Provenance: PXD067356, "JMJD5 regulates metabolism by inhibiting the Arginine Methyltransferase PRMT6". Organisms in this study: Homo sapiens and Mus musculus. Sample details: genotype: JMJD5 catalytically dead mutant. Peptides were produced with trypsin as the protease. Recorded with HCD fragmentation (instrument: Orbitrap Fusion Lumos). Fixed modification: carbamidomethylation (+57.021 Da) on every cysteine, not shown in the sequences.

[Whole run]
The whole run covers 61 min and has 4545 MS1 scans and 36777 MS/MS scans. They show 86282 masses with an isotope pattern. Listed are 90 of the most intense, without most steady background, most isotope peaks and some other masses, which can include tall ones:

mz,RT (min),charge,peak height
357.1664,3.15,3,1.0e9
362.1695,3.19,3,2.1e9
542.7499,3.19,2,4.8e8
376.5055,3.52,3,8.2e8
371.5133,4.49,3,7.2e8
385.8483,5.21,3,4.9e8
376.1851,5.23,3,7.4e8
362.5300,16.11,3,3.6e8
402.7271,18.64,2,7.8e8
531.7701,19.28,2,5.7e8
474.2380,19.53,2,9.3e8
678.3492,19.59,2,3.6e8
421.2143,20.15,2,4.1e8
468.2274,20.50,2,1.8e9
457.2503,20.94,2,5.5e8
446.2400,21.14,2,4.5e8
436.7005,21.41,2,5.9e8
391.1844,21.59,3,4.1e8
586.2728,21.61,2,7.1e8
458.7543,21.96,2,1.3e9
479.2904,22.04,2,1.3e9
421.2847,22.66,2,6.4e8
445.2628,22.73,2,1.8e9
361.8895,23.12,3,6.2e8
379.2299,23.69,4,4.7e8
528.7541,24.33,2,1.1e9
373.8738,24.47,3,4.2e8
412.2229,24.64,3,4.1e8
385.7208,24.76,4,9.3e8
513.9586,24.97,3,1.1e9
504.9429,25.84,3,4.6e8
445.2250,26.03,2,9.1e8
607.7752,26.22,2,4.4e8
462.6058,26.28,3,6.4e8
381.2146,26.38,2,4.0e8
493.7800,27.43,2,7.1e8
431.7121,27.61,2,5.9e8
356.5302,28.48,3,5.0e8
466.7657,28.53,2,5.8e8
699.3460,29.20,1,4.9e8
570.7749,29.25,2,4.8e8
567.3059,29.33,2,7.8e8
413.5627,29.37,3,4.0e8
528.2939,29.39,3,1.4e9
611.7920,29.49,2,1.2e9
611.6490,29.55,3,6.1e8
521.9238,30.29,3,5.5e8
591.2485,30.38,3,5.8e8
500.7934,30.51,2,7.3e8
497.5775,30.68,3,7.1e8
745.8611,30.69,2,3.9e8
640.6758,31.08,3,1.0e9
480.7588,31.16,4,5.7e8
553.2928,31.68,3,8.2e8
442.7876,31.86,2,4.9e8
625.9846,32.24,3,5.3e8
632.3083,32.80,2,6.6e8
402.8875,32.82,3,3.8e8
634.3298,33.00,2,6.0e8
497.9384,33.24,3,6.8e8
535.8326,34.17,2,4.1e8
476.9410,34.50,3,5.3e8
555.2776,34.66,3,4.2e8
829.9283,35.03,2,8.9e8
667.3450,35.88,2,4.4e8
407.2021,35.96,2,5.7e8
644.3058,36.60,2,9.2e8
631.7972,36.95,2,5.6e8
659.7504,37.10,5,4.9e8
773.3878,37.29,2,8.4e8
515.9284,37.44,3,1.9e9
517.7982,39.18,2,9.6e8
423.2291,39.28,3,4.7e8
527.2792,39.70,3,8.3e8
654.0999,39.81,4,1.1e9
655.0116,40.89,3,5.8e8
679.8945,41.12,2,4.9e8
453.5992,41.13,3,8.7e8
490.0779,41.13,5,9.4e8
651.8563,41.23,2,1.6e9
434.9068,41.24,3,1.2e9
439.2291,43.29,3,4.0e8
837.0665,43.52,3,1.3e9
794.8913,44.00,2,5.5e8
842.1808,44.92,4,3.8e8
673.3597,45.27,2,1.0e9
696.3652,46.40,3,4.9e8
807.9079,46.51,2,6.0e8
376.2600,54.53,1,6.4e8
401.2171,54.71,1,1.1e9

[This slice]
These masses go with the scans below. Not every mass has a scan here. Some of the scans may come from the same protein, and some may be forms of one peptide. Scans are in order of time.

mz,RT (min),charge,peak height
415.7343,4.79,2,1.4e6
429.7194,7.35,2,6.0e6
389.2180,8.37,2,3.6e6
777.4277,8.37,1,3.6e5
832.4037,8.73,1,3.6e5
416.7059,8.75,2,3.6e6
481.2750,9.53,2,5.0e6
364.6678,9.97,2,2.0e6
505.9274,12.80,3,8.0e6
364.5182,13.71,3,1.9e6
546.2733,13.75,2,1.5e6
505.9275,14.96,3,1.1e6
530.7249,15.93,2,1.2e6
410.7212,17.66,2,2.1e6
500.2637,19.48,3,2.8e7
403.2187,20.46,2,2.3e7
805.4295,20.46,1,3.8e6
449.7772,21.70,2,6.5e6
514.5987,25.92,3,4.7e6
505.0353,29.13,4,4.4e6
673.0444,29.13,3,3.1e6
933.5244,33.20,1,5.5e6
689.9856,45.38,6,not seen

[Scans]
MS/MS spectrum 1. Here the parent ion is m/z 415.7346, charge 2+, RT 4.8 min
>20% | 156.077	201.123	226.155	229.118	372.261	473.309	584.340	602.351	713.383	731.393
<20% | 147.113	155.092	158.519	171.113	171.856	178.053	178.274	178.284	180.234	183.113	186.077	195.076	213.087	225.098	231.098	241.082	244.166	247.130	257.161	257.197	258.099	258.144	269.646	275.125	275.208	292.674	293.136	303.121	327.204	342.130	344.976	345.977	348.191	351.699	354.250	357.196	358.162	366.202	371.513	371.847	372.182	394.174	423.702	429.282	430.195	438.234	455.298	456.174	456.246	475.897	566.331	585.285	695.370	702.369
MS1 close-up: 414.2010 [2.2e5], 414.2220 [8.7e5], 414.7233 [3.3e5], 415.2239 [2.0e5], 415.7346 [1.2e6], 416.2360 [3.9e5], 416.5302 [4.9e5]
Assigned peaks:
147.113  y1
201.123  a2
213.087  ET-H2O internal
226.155  PK internal
229.118  b2
231.098  ET internal
257.197  y2-H2O
275.208  y2
292.674  y5-H2O++
327.204  TPK internal
354.250  y3-H2O
357.196  y6-H2O++
358.162  b3
366.202  y6++
372.261  y3
455.298  y4-H2O
456.246  ETPK internal
473.309  y4
584.340  y5-H2O
602.351  y5
713.383  y6-H2O
731.393  y6
Assignment: VEETPKK 99%

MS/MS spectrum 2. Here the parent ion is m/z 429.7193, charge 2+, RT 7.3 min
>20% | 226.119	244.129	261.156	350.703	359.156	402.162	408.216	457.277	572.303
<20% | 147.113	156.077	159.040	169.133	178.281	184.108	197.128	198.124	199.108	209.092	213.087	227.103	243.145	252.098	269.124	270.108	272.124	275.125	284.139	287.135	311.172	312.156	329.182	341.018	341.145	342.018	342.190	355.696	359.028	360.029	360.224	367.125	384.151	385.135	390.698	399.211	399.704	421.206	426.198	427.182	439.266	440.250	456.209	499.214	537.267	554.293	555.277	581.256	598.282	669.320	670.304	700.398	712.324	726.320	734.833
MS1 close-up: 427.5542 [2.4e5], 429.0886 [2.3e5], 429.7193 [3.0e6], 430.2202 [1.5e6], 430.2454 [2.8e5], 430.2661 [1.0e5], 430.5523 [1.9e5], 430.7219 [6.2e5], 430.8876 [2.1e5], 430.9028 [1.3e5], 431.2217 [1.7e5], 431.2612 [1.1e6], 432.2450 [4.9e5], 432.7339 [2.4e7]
Assigned peaks:
147.113  y1
159.040  b1
169.133  PV-CO internal
197.128  PV internal
213.087  DP internal
243.145  y2-H2O
244.129  y2-NH3
261.156  y2
269.124  b2-H2O
270.108  b2-NH3
287.135  b2
311.172  PVN internal
312.156  DPV internal
342.190  y6-NH3++
350.703  y6++
360.224  y3
384.151  b3-H2O
385.135  b3-NH3
402.162  b3
421.206  precursor-NH3++
426.198  DPVN internal
439.266  y4-H2O
440.250  y4-NH3
457.277  y4
499.214  b4
554.293  y5-H2O
555.277  y5-NH3
572.303  y5
581.256  b5-NH3
598.282  b5
700.398  y6
712.324  b6
Assignment: (carb)-DKDPVNK 90%

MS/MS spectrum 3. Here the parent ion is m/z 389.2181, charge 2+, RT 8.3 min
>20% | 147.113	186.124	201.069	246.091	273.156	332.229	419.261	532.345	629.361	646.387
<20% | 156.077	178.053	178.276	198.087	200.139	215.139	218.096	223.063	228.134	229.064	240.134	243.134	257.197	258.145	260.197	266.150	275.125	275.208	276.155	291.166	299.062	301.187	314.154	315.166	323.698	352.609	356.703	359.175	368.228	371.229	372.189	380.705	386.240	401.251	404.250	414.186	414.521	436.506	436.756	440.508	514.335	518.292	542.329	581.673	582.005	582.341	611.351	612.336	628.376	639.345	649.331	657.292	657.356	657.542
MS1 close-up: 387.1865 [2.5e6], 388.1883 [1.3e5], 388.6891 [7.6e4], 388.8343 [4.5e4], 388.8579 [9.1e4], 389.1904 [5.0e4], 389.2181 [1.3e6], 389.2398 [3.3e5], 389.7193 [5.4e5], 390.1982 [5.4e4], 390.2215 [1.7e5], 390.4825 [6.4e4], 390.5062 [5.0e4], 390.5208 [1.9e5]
Assigned peaks:
147.113  y1
186.124  GK internal
200.139  NI-CO internal
218.096  a2
228.134  NI internal
229.064  b2-NH3
240.134  ISG-H2O internal
246.091  b2
257.197  y2-H2O
258.145  ISG internal
273.156  SGK internal
275.208  y2
315.166  NIS internal
323.698  y6++
332.229  y3
359.175  b3
372.189  NISG internal
380.705  precursor-NH3++
386.240  ISGK internal
401.251  y4-H2O
419.261  y4
514.335  y5-H2O
532.345  y5
628.376  y6-H2O
629.361  y6-NH3
646.387  y6
Assignment: MNISGKK 99%

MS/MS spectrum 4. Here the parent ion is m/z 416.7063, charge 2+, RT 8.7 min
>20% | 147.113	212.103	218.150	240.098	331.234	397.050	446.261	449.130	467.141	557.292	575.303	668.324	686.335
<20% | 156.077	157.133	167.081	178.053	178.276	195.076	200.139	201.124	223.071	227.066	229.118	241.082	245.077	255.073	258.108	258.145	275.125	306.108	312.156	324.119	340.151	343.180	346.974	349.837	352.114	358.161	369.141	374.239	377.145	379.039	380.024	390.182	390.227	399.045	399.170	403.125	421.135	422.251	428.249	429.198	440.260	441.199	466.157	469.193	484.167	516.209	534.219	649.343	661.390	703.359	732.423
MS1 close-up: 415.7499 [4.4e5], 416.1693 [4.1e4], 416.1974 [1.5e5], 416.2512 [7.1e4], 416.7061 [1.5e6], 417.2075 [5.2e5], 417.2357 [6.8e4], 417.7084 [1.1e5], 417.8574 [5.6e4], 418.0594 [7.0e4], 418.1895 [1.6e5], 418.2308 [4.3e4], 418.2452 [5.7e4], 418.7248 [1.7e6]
Assigned peaks:
147.113  y1
200.139  y2-H2O
201.124  y2-NH3
218.150  y2
227.066  ED-H2O internal
229.118  DL internal
240.098  b2-H2O
241.082  b2-NH3
245.077  ED internal
258.108  b2
331.234  y3
340.151  EDL-H2O internal
343.180  y6-H2O++
358.161  EDL internal
369.141  b3-H2O
428.249  y4-H2O
429.198  EDLA internal
446.261  y4
484.167  b4-H2O
557.292  y5-H2O
575.303  y5
686.335  y6-NH3
703.359  y6
Assignment: EQEDLAK 99%

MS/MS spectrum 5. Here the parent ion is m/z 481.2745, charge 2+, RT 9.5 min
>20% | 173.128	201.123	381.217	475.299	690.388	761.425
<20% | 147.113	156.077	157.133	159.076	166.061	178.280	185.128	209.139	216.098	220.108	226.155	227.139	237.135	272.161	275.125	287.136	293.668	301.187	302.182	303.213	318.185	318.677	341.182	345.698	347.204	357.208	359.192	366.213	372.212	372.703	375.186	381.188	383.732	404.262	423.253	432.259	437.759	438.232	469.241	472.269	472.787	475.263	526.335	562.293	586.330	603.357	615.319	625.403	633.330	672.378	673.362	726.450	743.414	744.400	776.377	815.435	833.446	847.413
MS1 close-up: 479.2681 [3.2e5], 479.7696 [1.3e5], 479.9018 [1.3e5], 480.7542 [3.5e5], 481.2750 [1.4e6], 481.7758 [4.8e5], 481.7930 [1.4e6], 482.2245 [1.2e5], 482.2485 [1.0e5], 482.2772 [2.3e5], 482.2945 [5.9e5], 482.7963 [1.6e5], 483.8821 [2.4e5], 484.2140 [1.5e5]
Assigned peaks:
147.113  y1
157.133  LA-CO internal
159.076  AS internal
173.128  a2
185.128  LA internal
201.123  b2
216.098  SQ internal
272.161  b3
287.136  ASQ internal
293.668  y5-NH3++
302.182  y5++
303.213  y2
341.182  b4-H2O
345.698  y6++
359.192  b4
372.212  y7-H2O++
372.703  y7-NH3++
381.217  y7++
404.262  y3
437.759  y8++
469.241  b5-H2O
472.269  precursor-H2O++
475.299  y4
586.330  y5-NH3
603.357  y5
672.378  y6-H2O
673.362  y6-NH3
690.388  y6
743.414  y7-H2O
744.400  y7-NH3
761.425  y7
815.435  b8
Assignment: SLASQATRK 99%
Probable second peptide in the scan: VHTVPKPGK [z=2] - b2 237.135, y3 301.187, y5 526.335, y6 625.403, y7 726.450

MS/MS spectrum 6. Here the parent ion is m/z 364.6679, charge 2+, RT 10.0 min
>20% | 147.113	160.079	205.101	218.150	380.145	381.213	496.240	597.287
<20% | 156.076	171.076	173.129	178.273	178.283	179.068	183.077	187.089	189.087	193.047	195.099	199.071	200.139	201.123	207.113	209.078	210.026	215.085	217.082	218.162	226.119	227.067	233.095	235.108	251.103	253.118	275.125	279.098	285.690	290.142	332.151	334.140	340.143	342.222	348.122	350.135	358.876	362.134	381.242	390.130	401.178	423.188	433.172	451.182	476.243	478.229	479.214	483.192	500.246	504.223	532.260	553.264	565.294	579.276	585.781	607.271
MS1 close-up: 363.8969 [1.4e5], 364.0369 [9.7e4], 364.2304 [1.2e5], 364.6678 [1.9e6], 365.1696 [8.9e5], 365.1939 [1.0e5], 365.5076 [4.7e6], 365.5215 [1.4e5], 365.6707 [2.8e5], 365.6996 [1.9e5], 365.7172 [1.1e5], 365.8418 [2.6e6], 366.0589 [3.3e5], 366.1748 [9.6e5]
Assigned peaks: no assignments
Assignment: no reliable match

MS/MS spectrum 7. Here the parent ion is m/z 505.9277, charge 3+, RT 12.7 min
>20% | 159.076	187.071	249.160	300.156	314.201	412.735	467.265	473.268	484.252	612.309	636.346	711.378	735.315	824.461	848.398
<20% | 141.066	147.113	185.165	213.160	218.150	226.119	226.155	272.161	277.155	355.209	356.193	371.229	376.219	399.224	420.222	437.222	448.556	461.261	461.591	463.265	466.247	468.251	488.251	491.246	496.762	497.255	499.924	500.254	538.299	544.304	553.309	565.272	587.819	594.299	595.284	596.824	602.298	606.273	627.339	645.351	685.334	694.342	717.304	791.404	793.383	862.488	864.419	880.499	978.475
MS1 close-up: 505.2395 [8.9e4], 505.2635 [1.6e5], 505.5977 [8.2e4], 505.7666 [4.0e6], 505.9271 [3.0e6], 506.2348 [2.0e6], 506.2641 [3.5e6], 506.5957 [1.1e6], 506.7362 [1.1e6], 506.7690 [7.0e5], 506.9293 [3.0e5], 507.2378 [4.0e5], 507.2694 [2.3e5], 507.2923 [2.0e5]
Assigned peaks:
147.113  y1
226.155  b2
314.201  y5++
473.268  precursor-H3PO4+++
499.924  precursor-H2O+++
500.254  precursor-NH3+++
538.299  b5
553.309  y10-H3PO4++
596.824  y11-H3PO4++
602.298  y10++
636.346  b12-H3PO4++
645.351  y12-H3PO4++
685.334  b12++
694.342  y12++
791.404  b8-H3PO4
880.499  y8-H3PO4
978.475  y8
Assignment: KPSPQPSS(ph)PRQVK 85%; else KPSPQPS(ph)SPRQVK 15%
The doubt is over which residue is modified.

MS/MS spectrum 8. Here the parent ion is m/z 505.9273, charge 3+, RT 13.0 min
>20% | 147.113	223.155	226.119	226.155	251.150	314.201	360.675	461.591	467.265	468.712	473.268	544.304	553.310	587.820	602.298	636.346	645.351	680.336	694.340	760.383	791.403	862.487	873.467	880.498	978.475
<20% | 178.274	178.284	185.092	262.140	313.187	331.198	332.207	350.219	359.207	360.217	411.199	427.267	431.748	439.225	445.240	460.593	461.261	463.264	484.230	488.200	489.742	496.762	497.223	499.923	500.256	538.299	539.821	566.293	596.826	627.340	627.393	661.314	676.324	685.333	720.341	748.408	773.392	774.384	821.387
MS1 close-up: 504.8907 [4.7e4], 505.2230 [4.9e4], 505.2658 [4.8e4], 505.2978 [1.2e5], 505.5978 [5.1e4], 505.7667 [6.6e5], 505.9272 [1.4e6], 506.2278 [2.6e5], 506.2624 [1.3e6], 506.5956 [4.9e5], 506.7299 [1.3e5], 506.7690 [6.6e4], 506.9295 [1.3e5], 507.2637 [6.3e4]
Same precursor as scan 7 and at about the same time. Recurring here: scan 7's b2, b5, b12++, y1, y5++, y8, y10++ and y12++.
Assigned peaks:
147.113  y1
185.092  PS internal
226.119  PQ internal
226.155  b2
313.187  b3
314.201  y5++
473.268  precursor-H3PO4+++
489.742  y8++
499.923  precursor-H2O+++
500.256  precursor-NH3+++
538.299  b5
553.310  y10-H3PO4++
596.826  y11-H3PO4++
602.298  y10++
627.393  y5
636.346  b12-H3PO4++
645.351  y12-H3PO4++
676.324  b12-H2O++
685.333  b12++
694.340  y12++
791.403  b8-H3PO4
880.498  y8-H3PO4
978.475  y8
Assignment: KPSPQPSS(ph)PRQVK 95%; else KPSPQPS(ph)SPRQVK 5%
The doubt is over which residue is modified.

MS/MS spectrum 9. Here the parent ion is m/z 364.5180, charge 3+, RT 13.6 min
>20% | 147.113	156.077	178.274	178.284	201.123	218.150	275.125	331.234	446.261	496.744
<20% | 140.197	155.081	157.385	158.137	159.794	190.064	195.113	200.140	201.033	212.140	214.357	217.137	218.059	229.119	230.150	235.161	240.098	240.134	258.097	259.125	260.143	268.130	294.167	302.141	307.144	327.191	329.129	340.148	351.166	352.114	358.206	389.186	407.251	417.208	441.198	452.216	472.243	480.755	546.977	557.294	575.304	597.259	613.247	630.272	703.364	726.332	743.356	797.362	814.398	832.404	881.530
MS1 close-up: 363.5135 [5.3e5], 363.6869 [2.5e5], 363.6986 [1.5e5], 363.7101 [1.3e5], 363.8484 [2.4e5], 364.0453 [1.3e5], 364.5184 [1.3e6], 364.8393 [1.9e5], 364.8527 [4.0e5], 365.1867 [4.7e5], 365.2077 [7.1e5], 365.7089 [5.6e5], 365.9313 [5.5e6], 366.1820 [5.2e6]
Relative to scan 4, the neutral mass is about 259.13 Da heavier. Shared peaks include that scan's y1, y2, y3, y4, y5 and y6.
Assigned peaks:
147.113  y1
200.140  y2-H2O
201.123  y2-NH3
218.150  y2
229.119  DL internal
259.125  b4++
260.143  b2
331.234  y3
389.186  b3
446.261  y4
472.243  y8-NH3++
480.755  y8++
557.294  y5-H2O
575.304  y5
703.364  y6
814.398  y7-H2O
832.404  y7
Assignment: MKEQEDLAK 99%

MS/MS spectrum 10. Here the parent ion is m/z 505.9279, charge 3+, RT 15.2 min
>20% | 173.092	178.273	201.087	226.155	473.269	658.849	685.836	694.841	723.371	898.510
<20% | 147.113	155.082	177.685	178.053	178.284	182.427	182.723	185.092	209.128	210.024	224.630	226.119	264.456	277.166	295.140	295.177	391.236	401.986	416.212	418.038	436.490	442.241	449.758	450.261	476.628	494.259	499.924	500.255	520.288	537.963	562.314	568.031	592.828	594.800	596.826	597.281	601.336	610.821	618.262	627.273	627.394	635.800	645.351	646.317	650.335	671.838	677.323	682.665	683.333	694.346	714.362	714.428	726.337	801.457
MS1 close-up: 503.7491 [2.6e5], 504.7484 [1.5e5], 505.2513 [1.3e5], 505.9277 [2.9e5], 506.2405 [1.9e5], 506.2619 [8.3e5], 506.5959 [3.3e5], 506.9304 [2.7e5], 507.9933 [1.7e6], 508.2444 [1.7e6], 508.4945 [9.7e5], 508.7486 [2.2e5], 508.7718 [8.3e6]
The same precursor as scan 7, but 3 min later. A modification may sit on another residue here, which would move the fragments between the two sites. The peaks in common include scan 7's b2, y1 and y12++.
Assigned peaks:
147.113  y1
209.128  b2-NH3
226.155  b2
295.177  b3-H3PO4
449.758  y8++
473.269  precursor-H3PO4+++
499.924  precursor-H2O+++
500.255  precursor-NH3+++
520.288  b5-H3PO4
562.314  y10++
596.826  y11-H3PO4++
618.262  b5
627.394  y5
635.800  b11++
645.351  y12-H3PO4++
694.346  y12++
714.428  y6
801.457  y7
898.510  y8
Assignment: KPS(ph)PQPSSPRQVK 99%

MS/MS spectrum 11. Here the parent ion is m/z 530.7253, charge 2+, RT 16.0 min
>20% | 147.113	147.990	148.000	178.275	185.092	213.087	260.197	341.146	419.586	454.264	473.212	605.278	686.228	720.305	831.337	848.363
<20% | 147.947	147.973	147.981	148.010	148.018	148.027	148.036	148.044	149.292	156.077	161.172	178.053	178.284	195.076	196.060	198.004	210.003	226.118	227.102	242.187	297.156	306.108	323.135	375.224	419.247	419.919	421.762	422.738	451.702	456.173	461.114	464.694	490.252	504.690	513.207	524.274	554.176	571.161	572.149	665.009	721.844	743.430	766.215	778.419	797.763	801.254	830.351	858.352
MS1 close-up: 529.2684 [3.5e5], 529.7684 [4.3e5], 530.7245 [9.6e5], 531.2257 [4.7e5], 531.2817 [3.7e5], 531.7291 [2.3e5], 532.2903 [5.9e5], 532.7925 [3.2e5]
Assigned peaks:
147.113  y1
185.092  a2
195.076  b2-H2O
213.087  b2
226.118  PQ internal
242.187  y2-H2O
260.197  y2
323.135  b3-H2O
341.146  b3
375.224  y3
456.173  b4
461.114  DDDD internal
464.694  y8-NH3++
473.212  y8++
490.252  y4
554.176  b5-NH3
605.278  y5
686.228  b6
720.305  y6
801.254  b7
830.351  y7-H2O
831.337  y7-NH3
848.363  y7
Assignment: DPQDDDDLK 99%

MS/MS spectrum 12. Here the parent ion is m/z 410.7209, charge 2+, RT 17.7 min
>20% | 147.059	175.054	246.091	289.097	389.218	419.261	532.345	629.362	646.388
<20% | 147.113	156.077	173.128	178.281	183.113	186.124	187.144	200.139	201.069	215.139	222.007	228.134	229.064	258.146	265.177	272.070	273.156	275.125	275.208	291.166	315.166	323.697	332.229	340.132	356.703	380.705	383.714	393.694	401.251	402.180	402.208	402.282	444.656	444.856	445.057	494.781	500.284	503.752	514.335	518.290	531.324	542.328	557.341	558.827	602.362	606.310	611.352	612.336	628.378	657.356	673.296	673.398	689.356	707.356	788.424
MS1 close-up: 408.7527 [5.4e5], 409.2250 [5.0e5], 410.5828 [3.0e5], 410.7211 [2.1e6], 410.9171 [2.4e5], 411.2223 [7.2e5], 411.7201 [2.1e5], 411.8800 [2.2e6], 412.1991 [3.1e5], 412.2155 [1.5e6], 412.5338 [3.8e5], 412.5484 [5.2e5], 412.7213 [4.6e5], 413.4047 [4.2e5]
Relative to scan 3, this peptide measures about 43.01 Da heavier. Shared peaks include scan 3's y1, y2, y3, y4, y5, y6 and y6++. Moved by the same mass: scan 3's b2 to 289.097, b3 to 402.180.
Assigned peaks:
147.059  a1
147.113  y1
175.054  b1
186.124  GK internal
200.139  NI-CO internal
228.134  NI internal
258.146  ISG internal
272.070  b2-NH3
273.156  SGK internal
275.208  y2
289.097  b2
315.166  NIS internal
323.697  y6++
332.229  y3
401.251  y4-H2O
402.180  b3
402.208  precursor-NH3++
419.261  y4
514.335  y5-H2O
532.345  y5
628.378  y6-H2O
629.362  y6-NH3
646.388  y6
Assignment: (carb)-MNISGKK 90%

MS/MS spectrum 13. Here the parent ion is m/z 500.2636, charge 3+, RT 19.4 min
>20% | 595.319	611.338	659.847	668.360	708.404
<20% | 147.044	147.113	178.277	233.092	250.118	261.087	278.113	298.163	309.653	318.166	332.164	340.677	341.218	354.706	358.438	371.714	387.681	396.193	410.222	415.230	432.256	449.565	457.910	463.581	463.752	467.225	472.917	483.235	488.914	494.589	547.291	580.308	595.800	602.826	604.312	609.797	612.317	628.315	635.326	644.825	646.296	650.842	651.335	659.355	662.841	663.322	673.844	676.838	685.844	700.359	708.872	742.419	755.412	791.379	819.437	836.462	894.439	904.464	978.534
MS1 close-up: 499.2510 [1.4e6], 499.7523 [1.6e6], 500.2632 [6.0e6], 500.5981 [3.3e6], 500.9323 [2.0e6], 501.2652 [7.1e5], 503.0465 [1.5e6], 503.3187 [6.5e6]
Assigned peaks:
147.113  y1
250.118  a2
261.087  b2-NH3
278.113  b2
298.163  y4++
332.164  b6++
354.706  y5++
387.681  b7-NH3++
396.193  b7++
410.222  y6-NH3++
415.230  y3-NH3
432.256  y3
494.589  precursor-NH3+++
595.319  y4
602.826  y10-NH3++
611.338  y10++
612.317  b10++
635.326  a6
646.296  b6-NH3
659.355  y11-H2O++
659.847  y11-NH3++
663.322  b6
668.360  y11++
676.838  b11++
708.404  y5
791.379  b7
819.437  y6-NH3
836.462  y6
904.464  b8
978.534  y8
Assignment: YNSRAAQLYREK 99%

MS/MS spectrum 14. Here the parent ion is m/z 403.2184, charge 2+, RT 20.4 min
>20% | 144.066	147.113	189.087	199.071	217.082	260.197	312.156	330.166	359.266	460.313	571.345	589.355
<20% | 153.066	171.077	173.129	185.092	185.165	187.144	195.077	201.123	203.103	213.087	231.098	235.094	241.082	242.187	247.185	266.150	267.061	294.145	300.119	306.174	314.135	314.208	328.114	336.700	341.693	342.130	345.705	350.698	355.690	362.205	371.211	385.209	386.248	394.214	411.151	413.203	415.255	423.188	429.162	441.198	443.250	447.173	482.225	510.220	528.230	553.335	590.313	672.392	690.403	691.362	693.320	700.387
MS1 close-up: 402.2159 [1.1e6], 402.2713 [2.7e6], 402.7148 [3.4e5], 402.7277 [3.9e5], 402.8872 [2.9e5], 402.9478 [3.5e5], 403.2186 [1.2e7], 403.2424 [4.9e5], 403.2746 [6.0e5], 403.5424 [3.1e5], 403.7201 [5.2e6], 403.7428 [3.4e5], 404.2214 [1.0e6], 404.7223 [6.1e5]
Assigned peaks:
147.113  y1
173.129  TV-CO internal
189.087  a2
199.071  b2-H2O
201.123  TV internal
203.103  TE-CO internal
213.087  TE-H2O internal
217.082  b2
231.098  TE internal
242.187  y2-H2O
260.197  y2
312.156  ETV-H2O internal
314.208  TVL internal
328.114  b3-H2O
330.166  ETV internal
336.700  y6-H2O++
345.705  y6++
359.266  y3
394.214  precursor-H2O++
429.162  b4-H2O
443.250  ETVL internal
447.173  b4
460.313  y4
528.230  b5-H2O
571.345  y5-H2O
589.355  y5
672.392  y6-H2O
690.403  y6
Assignment: DTETVLK 99%

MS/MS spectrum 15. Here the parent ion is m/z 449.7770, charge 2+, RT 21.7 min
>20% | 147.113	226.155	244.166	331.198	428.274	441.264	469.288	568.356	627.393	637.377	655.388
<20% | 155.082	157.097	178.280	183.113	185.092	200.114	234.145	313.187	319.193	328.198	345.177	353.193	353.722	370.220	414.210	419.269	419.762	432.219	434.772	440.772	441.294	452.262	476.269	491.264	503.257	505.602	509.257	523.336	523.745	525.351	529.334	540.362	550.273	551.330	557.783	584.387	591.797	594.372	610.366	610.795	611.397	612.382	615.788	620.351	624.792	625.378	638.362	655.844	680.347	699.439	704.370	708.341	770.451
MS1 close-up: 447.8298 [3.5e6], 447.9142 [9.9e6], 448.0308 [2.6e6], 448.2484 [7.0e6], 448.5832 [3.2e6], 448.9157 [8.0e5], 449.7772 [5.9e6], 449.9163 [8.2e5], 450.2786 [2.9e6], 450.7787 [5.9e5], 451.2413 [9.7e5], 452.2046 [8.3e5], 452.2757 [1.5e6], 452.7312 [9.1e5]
Assigned peaks:
147.113  y1
157.097  SP-CO internal
185.092  SP internal
200.114  b1
226.155  y2-H2O
244.166  y2
313.187  y3-H2O
319.193  b6-H2O++
328.198  b6++
331.198  y3
353.193  b3-NH3
370.220  b3
440.772  precursor-H2O++
441.264  precursor-NH3++
441.294  a4
452.262  b4-NH3
469.288  b4
529.334  y5
540.362  a5
551.330  b5-NH3
568.356  b5
627.393  a6
637.377  b6-H2O
638.362  b6-NH3
655.388  b6
699.439  y7
Assignment: (carb)-RAVVVSPK 90%

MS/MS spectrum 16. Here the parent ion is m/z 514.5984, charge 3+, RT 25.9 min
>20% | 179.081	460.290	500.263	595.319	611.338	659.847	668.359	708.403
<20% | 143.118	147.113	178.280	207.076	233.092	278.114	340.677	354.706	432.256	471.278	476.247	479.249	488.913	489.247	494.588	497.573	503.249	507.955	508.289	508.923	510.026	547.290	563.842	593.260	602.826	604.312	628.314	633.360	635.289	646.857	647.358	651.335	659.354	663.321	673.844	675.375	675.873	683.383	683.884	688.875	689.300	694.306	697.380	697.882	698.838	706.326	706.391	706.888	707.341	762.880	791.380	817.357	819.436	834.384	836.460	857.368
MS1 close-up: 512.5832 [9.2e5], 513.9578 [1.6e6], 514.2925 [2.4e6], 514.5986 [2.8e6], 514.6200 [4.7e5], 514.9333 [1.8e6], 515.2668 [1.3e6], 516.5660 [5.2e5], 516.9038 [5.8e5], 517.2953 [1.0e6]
Against scan 13, this peptide measures about 43.00 Da heavier. Shared peaks include that scan's y1, y3, y4, y5, y5++, y6, y10++ and y11++. Shifted by that mass: scan 13's b6 to 706.326, b7 to 834.384.
Assigned peaks:
147.113  y1
179.081  a1
207.076  b1
354.706  y5++
432.256  y3
476.247  AQLY internal
508.923  precursor-NH3+++
595.319  y4
602.826  y10-NH3++
611.338  y10++
635.289  b5
659.354  y11-H2O++
659.847  y11-NH3++
668.359  y11++
689.300  b6-NH3
706.326  b6
708.403  y5
817.357  b7-NH3
819.436  y6-NH3
834.384  b7
836.460  y6
Assignment: (carb)-YNSRAAQLYREK 90%

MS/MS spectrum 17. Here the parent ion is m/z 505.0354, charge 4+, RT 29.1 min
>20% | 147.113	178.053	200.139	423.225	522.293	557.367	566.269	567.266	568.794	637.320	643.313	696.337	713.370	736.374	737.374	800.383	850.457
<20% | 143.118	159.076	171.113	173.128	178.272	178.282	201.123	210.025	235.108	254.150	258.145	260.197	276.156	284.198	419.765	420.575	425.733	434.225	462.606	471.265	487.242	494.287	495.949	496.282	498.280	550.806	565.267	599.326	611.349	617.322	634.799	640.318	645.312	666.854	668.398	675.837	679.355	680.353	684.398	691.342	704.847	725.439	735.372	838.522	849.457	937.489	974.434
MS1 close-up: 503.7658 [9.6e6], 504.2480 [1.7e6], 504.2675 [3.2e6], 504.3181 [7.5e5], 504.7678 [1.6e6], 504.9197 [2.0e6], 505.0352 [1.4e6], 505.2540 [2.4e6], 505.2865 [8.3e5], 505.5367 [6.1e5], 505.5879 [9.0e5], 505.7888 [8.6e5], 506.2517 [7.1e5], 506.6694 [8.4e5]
Assigned peaks:
147.113  y1
173.128  a2
201.123  b2
557.367  y5
568.794  b10++
617.322  b11++
666.854  b12++
668.398  y6-NH3
Assignment: SLHVANTRQEPVQPLLSK 90%
Probable second peptide in the scan: NLRNTNYDVFEK [z=3] - y2 276.156, y3 423.225, b4 498.280, y4 522.293, b5 599.326, y5 637.320, b6 713.370, y6 800.383

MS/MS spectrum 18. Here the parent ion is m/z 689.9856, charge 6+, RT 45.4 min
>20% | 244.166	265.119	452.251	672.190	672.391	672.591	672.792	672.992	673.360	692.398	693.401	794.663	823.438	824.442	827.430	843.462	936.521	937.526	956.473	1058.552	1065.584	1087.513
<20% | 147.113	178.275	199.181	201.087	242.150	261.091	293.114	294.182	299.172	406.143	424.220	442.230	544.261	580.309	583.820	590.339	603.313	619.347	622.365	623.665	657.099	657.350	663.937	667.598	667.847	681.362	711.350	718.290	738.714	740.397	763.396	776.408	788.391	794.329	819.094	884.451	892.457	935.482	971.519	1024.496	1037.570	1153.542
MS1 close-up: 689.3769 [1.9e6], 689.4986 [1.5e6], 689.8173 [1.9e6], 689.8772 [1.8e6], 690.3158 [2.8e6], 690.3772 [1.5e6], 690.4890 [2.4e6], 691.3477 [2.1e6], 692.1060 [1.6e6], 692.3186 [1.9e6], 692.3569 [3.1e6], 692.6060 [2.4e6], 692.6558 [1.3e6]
Assigned peaks: no assignments
Assignment: no peptide assigned

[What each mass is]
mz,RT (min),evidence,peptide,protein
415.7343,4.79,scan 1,VEETPKK,CCNK
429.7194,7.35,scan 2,(carb)-DKDPVNK,RPS25
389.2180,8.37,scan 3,MNISGKK,ARFGAP3
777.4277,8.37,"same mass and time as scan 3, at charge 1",MNISGKK,ARFGAP3
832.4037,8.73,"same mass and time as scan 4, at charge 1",EQEDLAK,ARFGAP3 (or a close relative)
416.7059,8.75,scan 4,EQEDLAK,ARFGAP3 (or a close relative)
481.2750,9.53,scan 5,SLASQATRK,ARFGAP3
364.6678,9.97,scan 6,unknown,-
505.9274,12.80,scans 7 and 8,KPSPQPSS(ph)PRQVK (site uncertain),CCNK
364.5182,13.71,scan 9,MKEQEDLAK,ARFGAP3
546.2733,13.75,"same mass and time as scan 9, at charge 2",MKEQEDLAK,ARFGAP3
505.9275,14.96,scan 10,KPS(ph)PQPSSPRQVK,CCNK
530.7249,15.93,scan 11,DPQDDDDLK,TADA1
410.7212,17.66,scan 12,(carb)-MNISGKK,ARFGAP3
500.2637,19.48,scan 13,YNSRAAQLYREK,ARFGAP3
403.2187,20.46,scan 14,DTETVLK,ARFGAP3
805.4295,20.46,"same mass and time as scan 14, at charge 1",DTETVLK,ARFGAP3
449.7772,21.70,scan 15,(carb)-RAVVVSPK,CCNK
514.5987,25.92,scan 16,(carb)-YNSRAAQLYREK,ARFGAP3
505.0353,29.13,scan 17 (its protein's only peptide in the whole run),SLHVANTRQEPVQPLLSK,FAM110A (rests on one peptide)
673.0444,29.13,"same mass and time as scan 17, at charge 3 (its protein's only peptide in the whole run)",SLHVANTRQEPVQPLLSK,FAM110A (rests on one peptide)
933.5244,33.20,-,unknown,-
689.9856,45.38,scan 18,unknown,-

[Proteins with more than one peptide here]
- Scans 1, 7, 8, 10 and 15: 3 peptides of Cyclin-K (CCNK, O75909). These scans cover residues 106-112 and 322-342 of its 580 residues.
- Scans 3, 4, 5, 9, 12, 13, 14 and 16: 6 peptides of ADP-ribosylation factor GTPase-activating protein 3 (ARFGAP3, Q9NP61). These scans cover residues 105-116, 119-127, 255-263, 292-298 and 386-392 of its 516 residues. 1 of the peptides could also come from a close relative.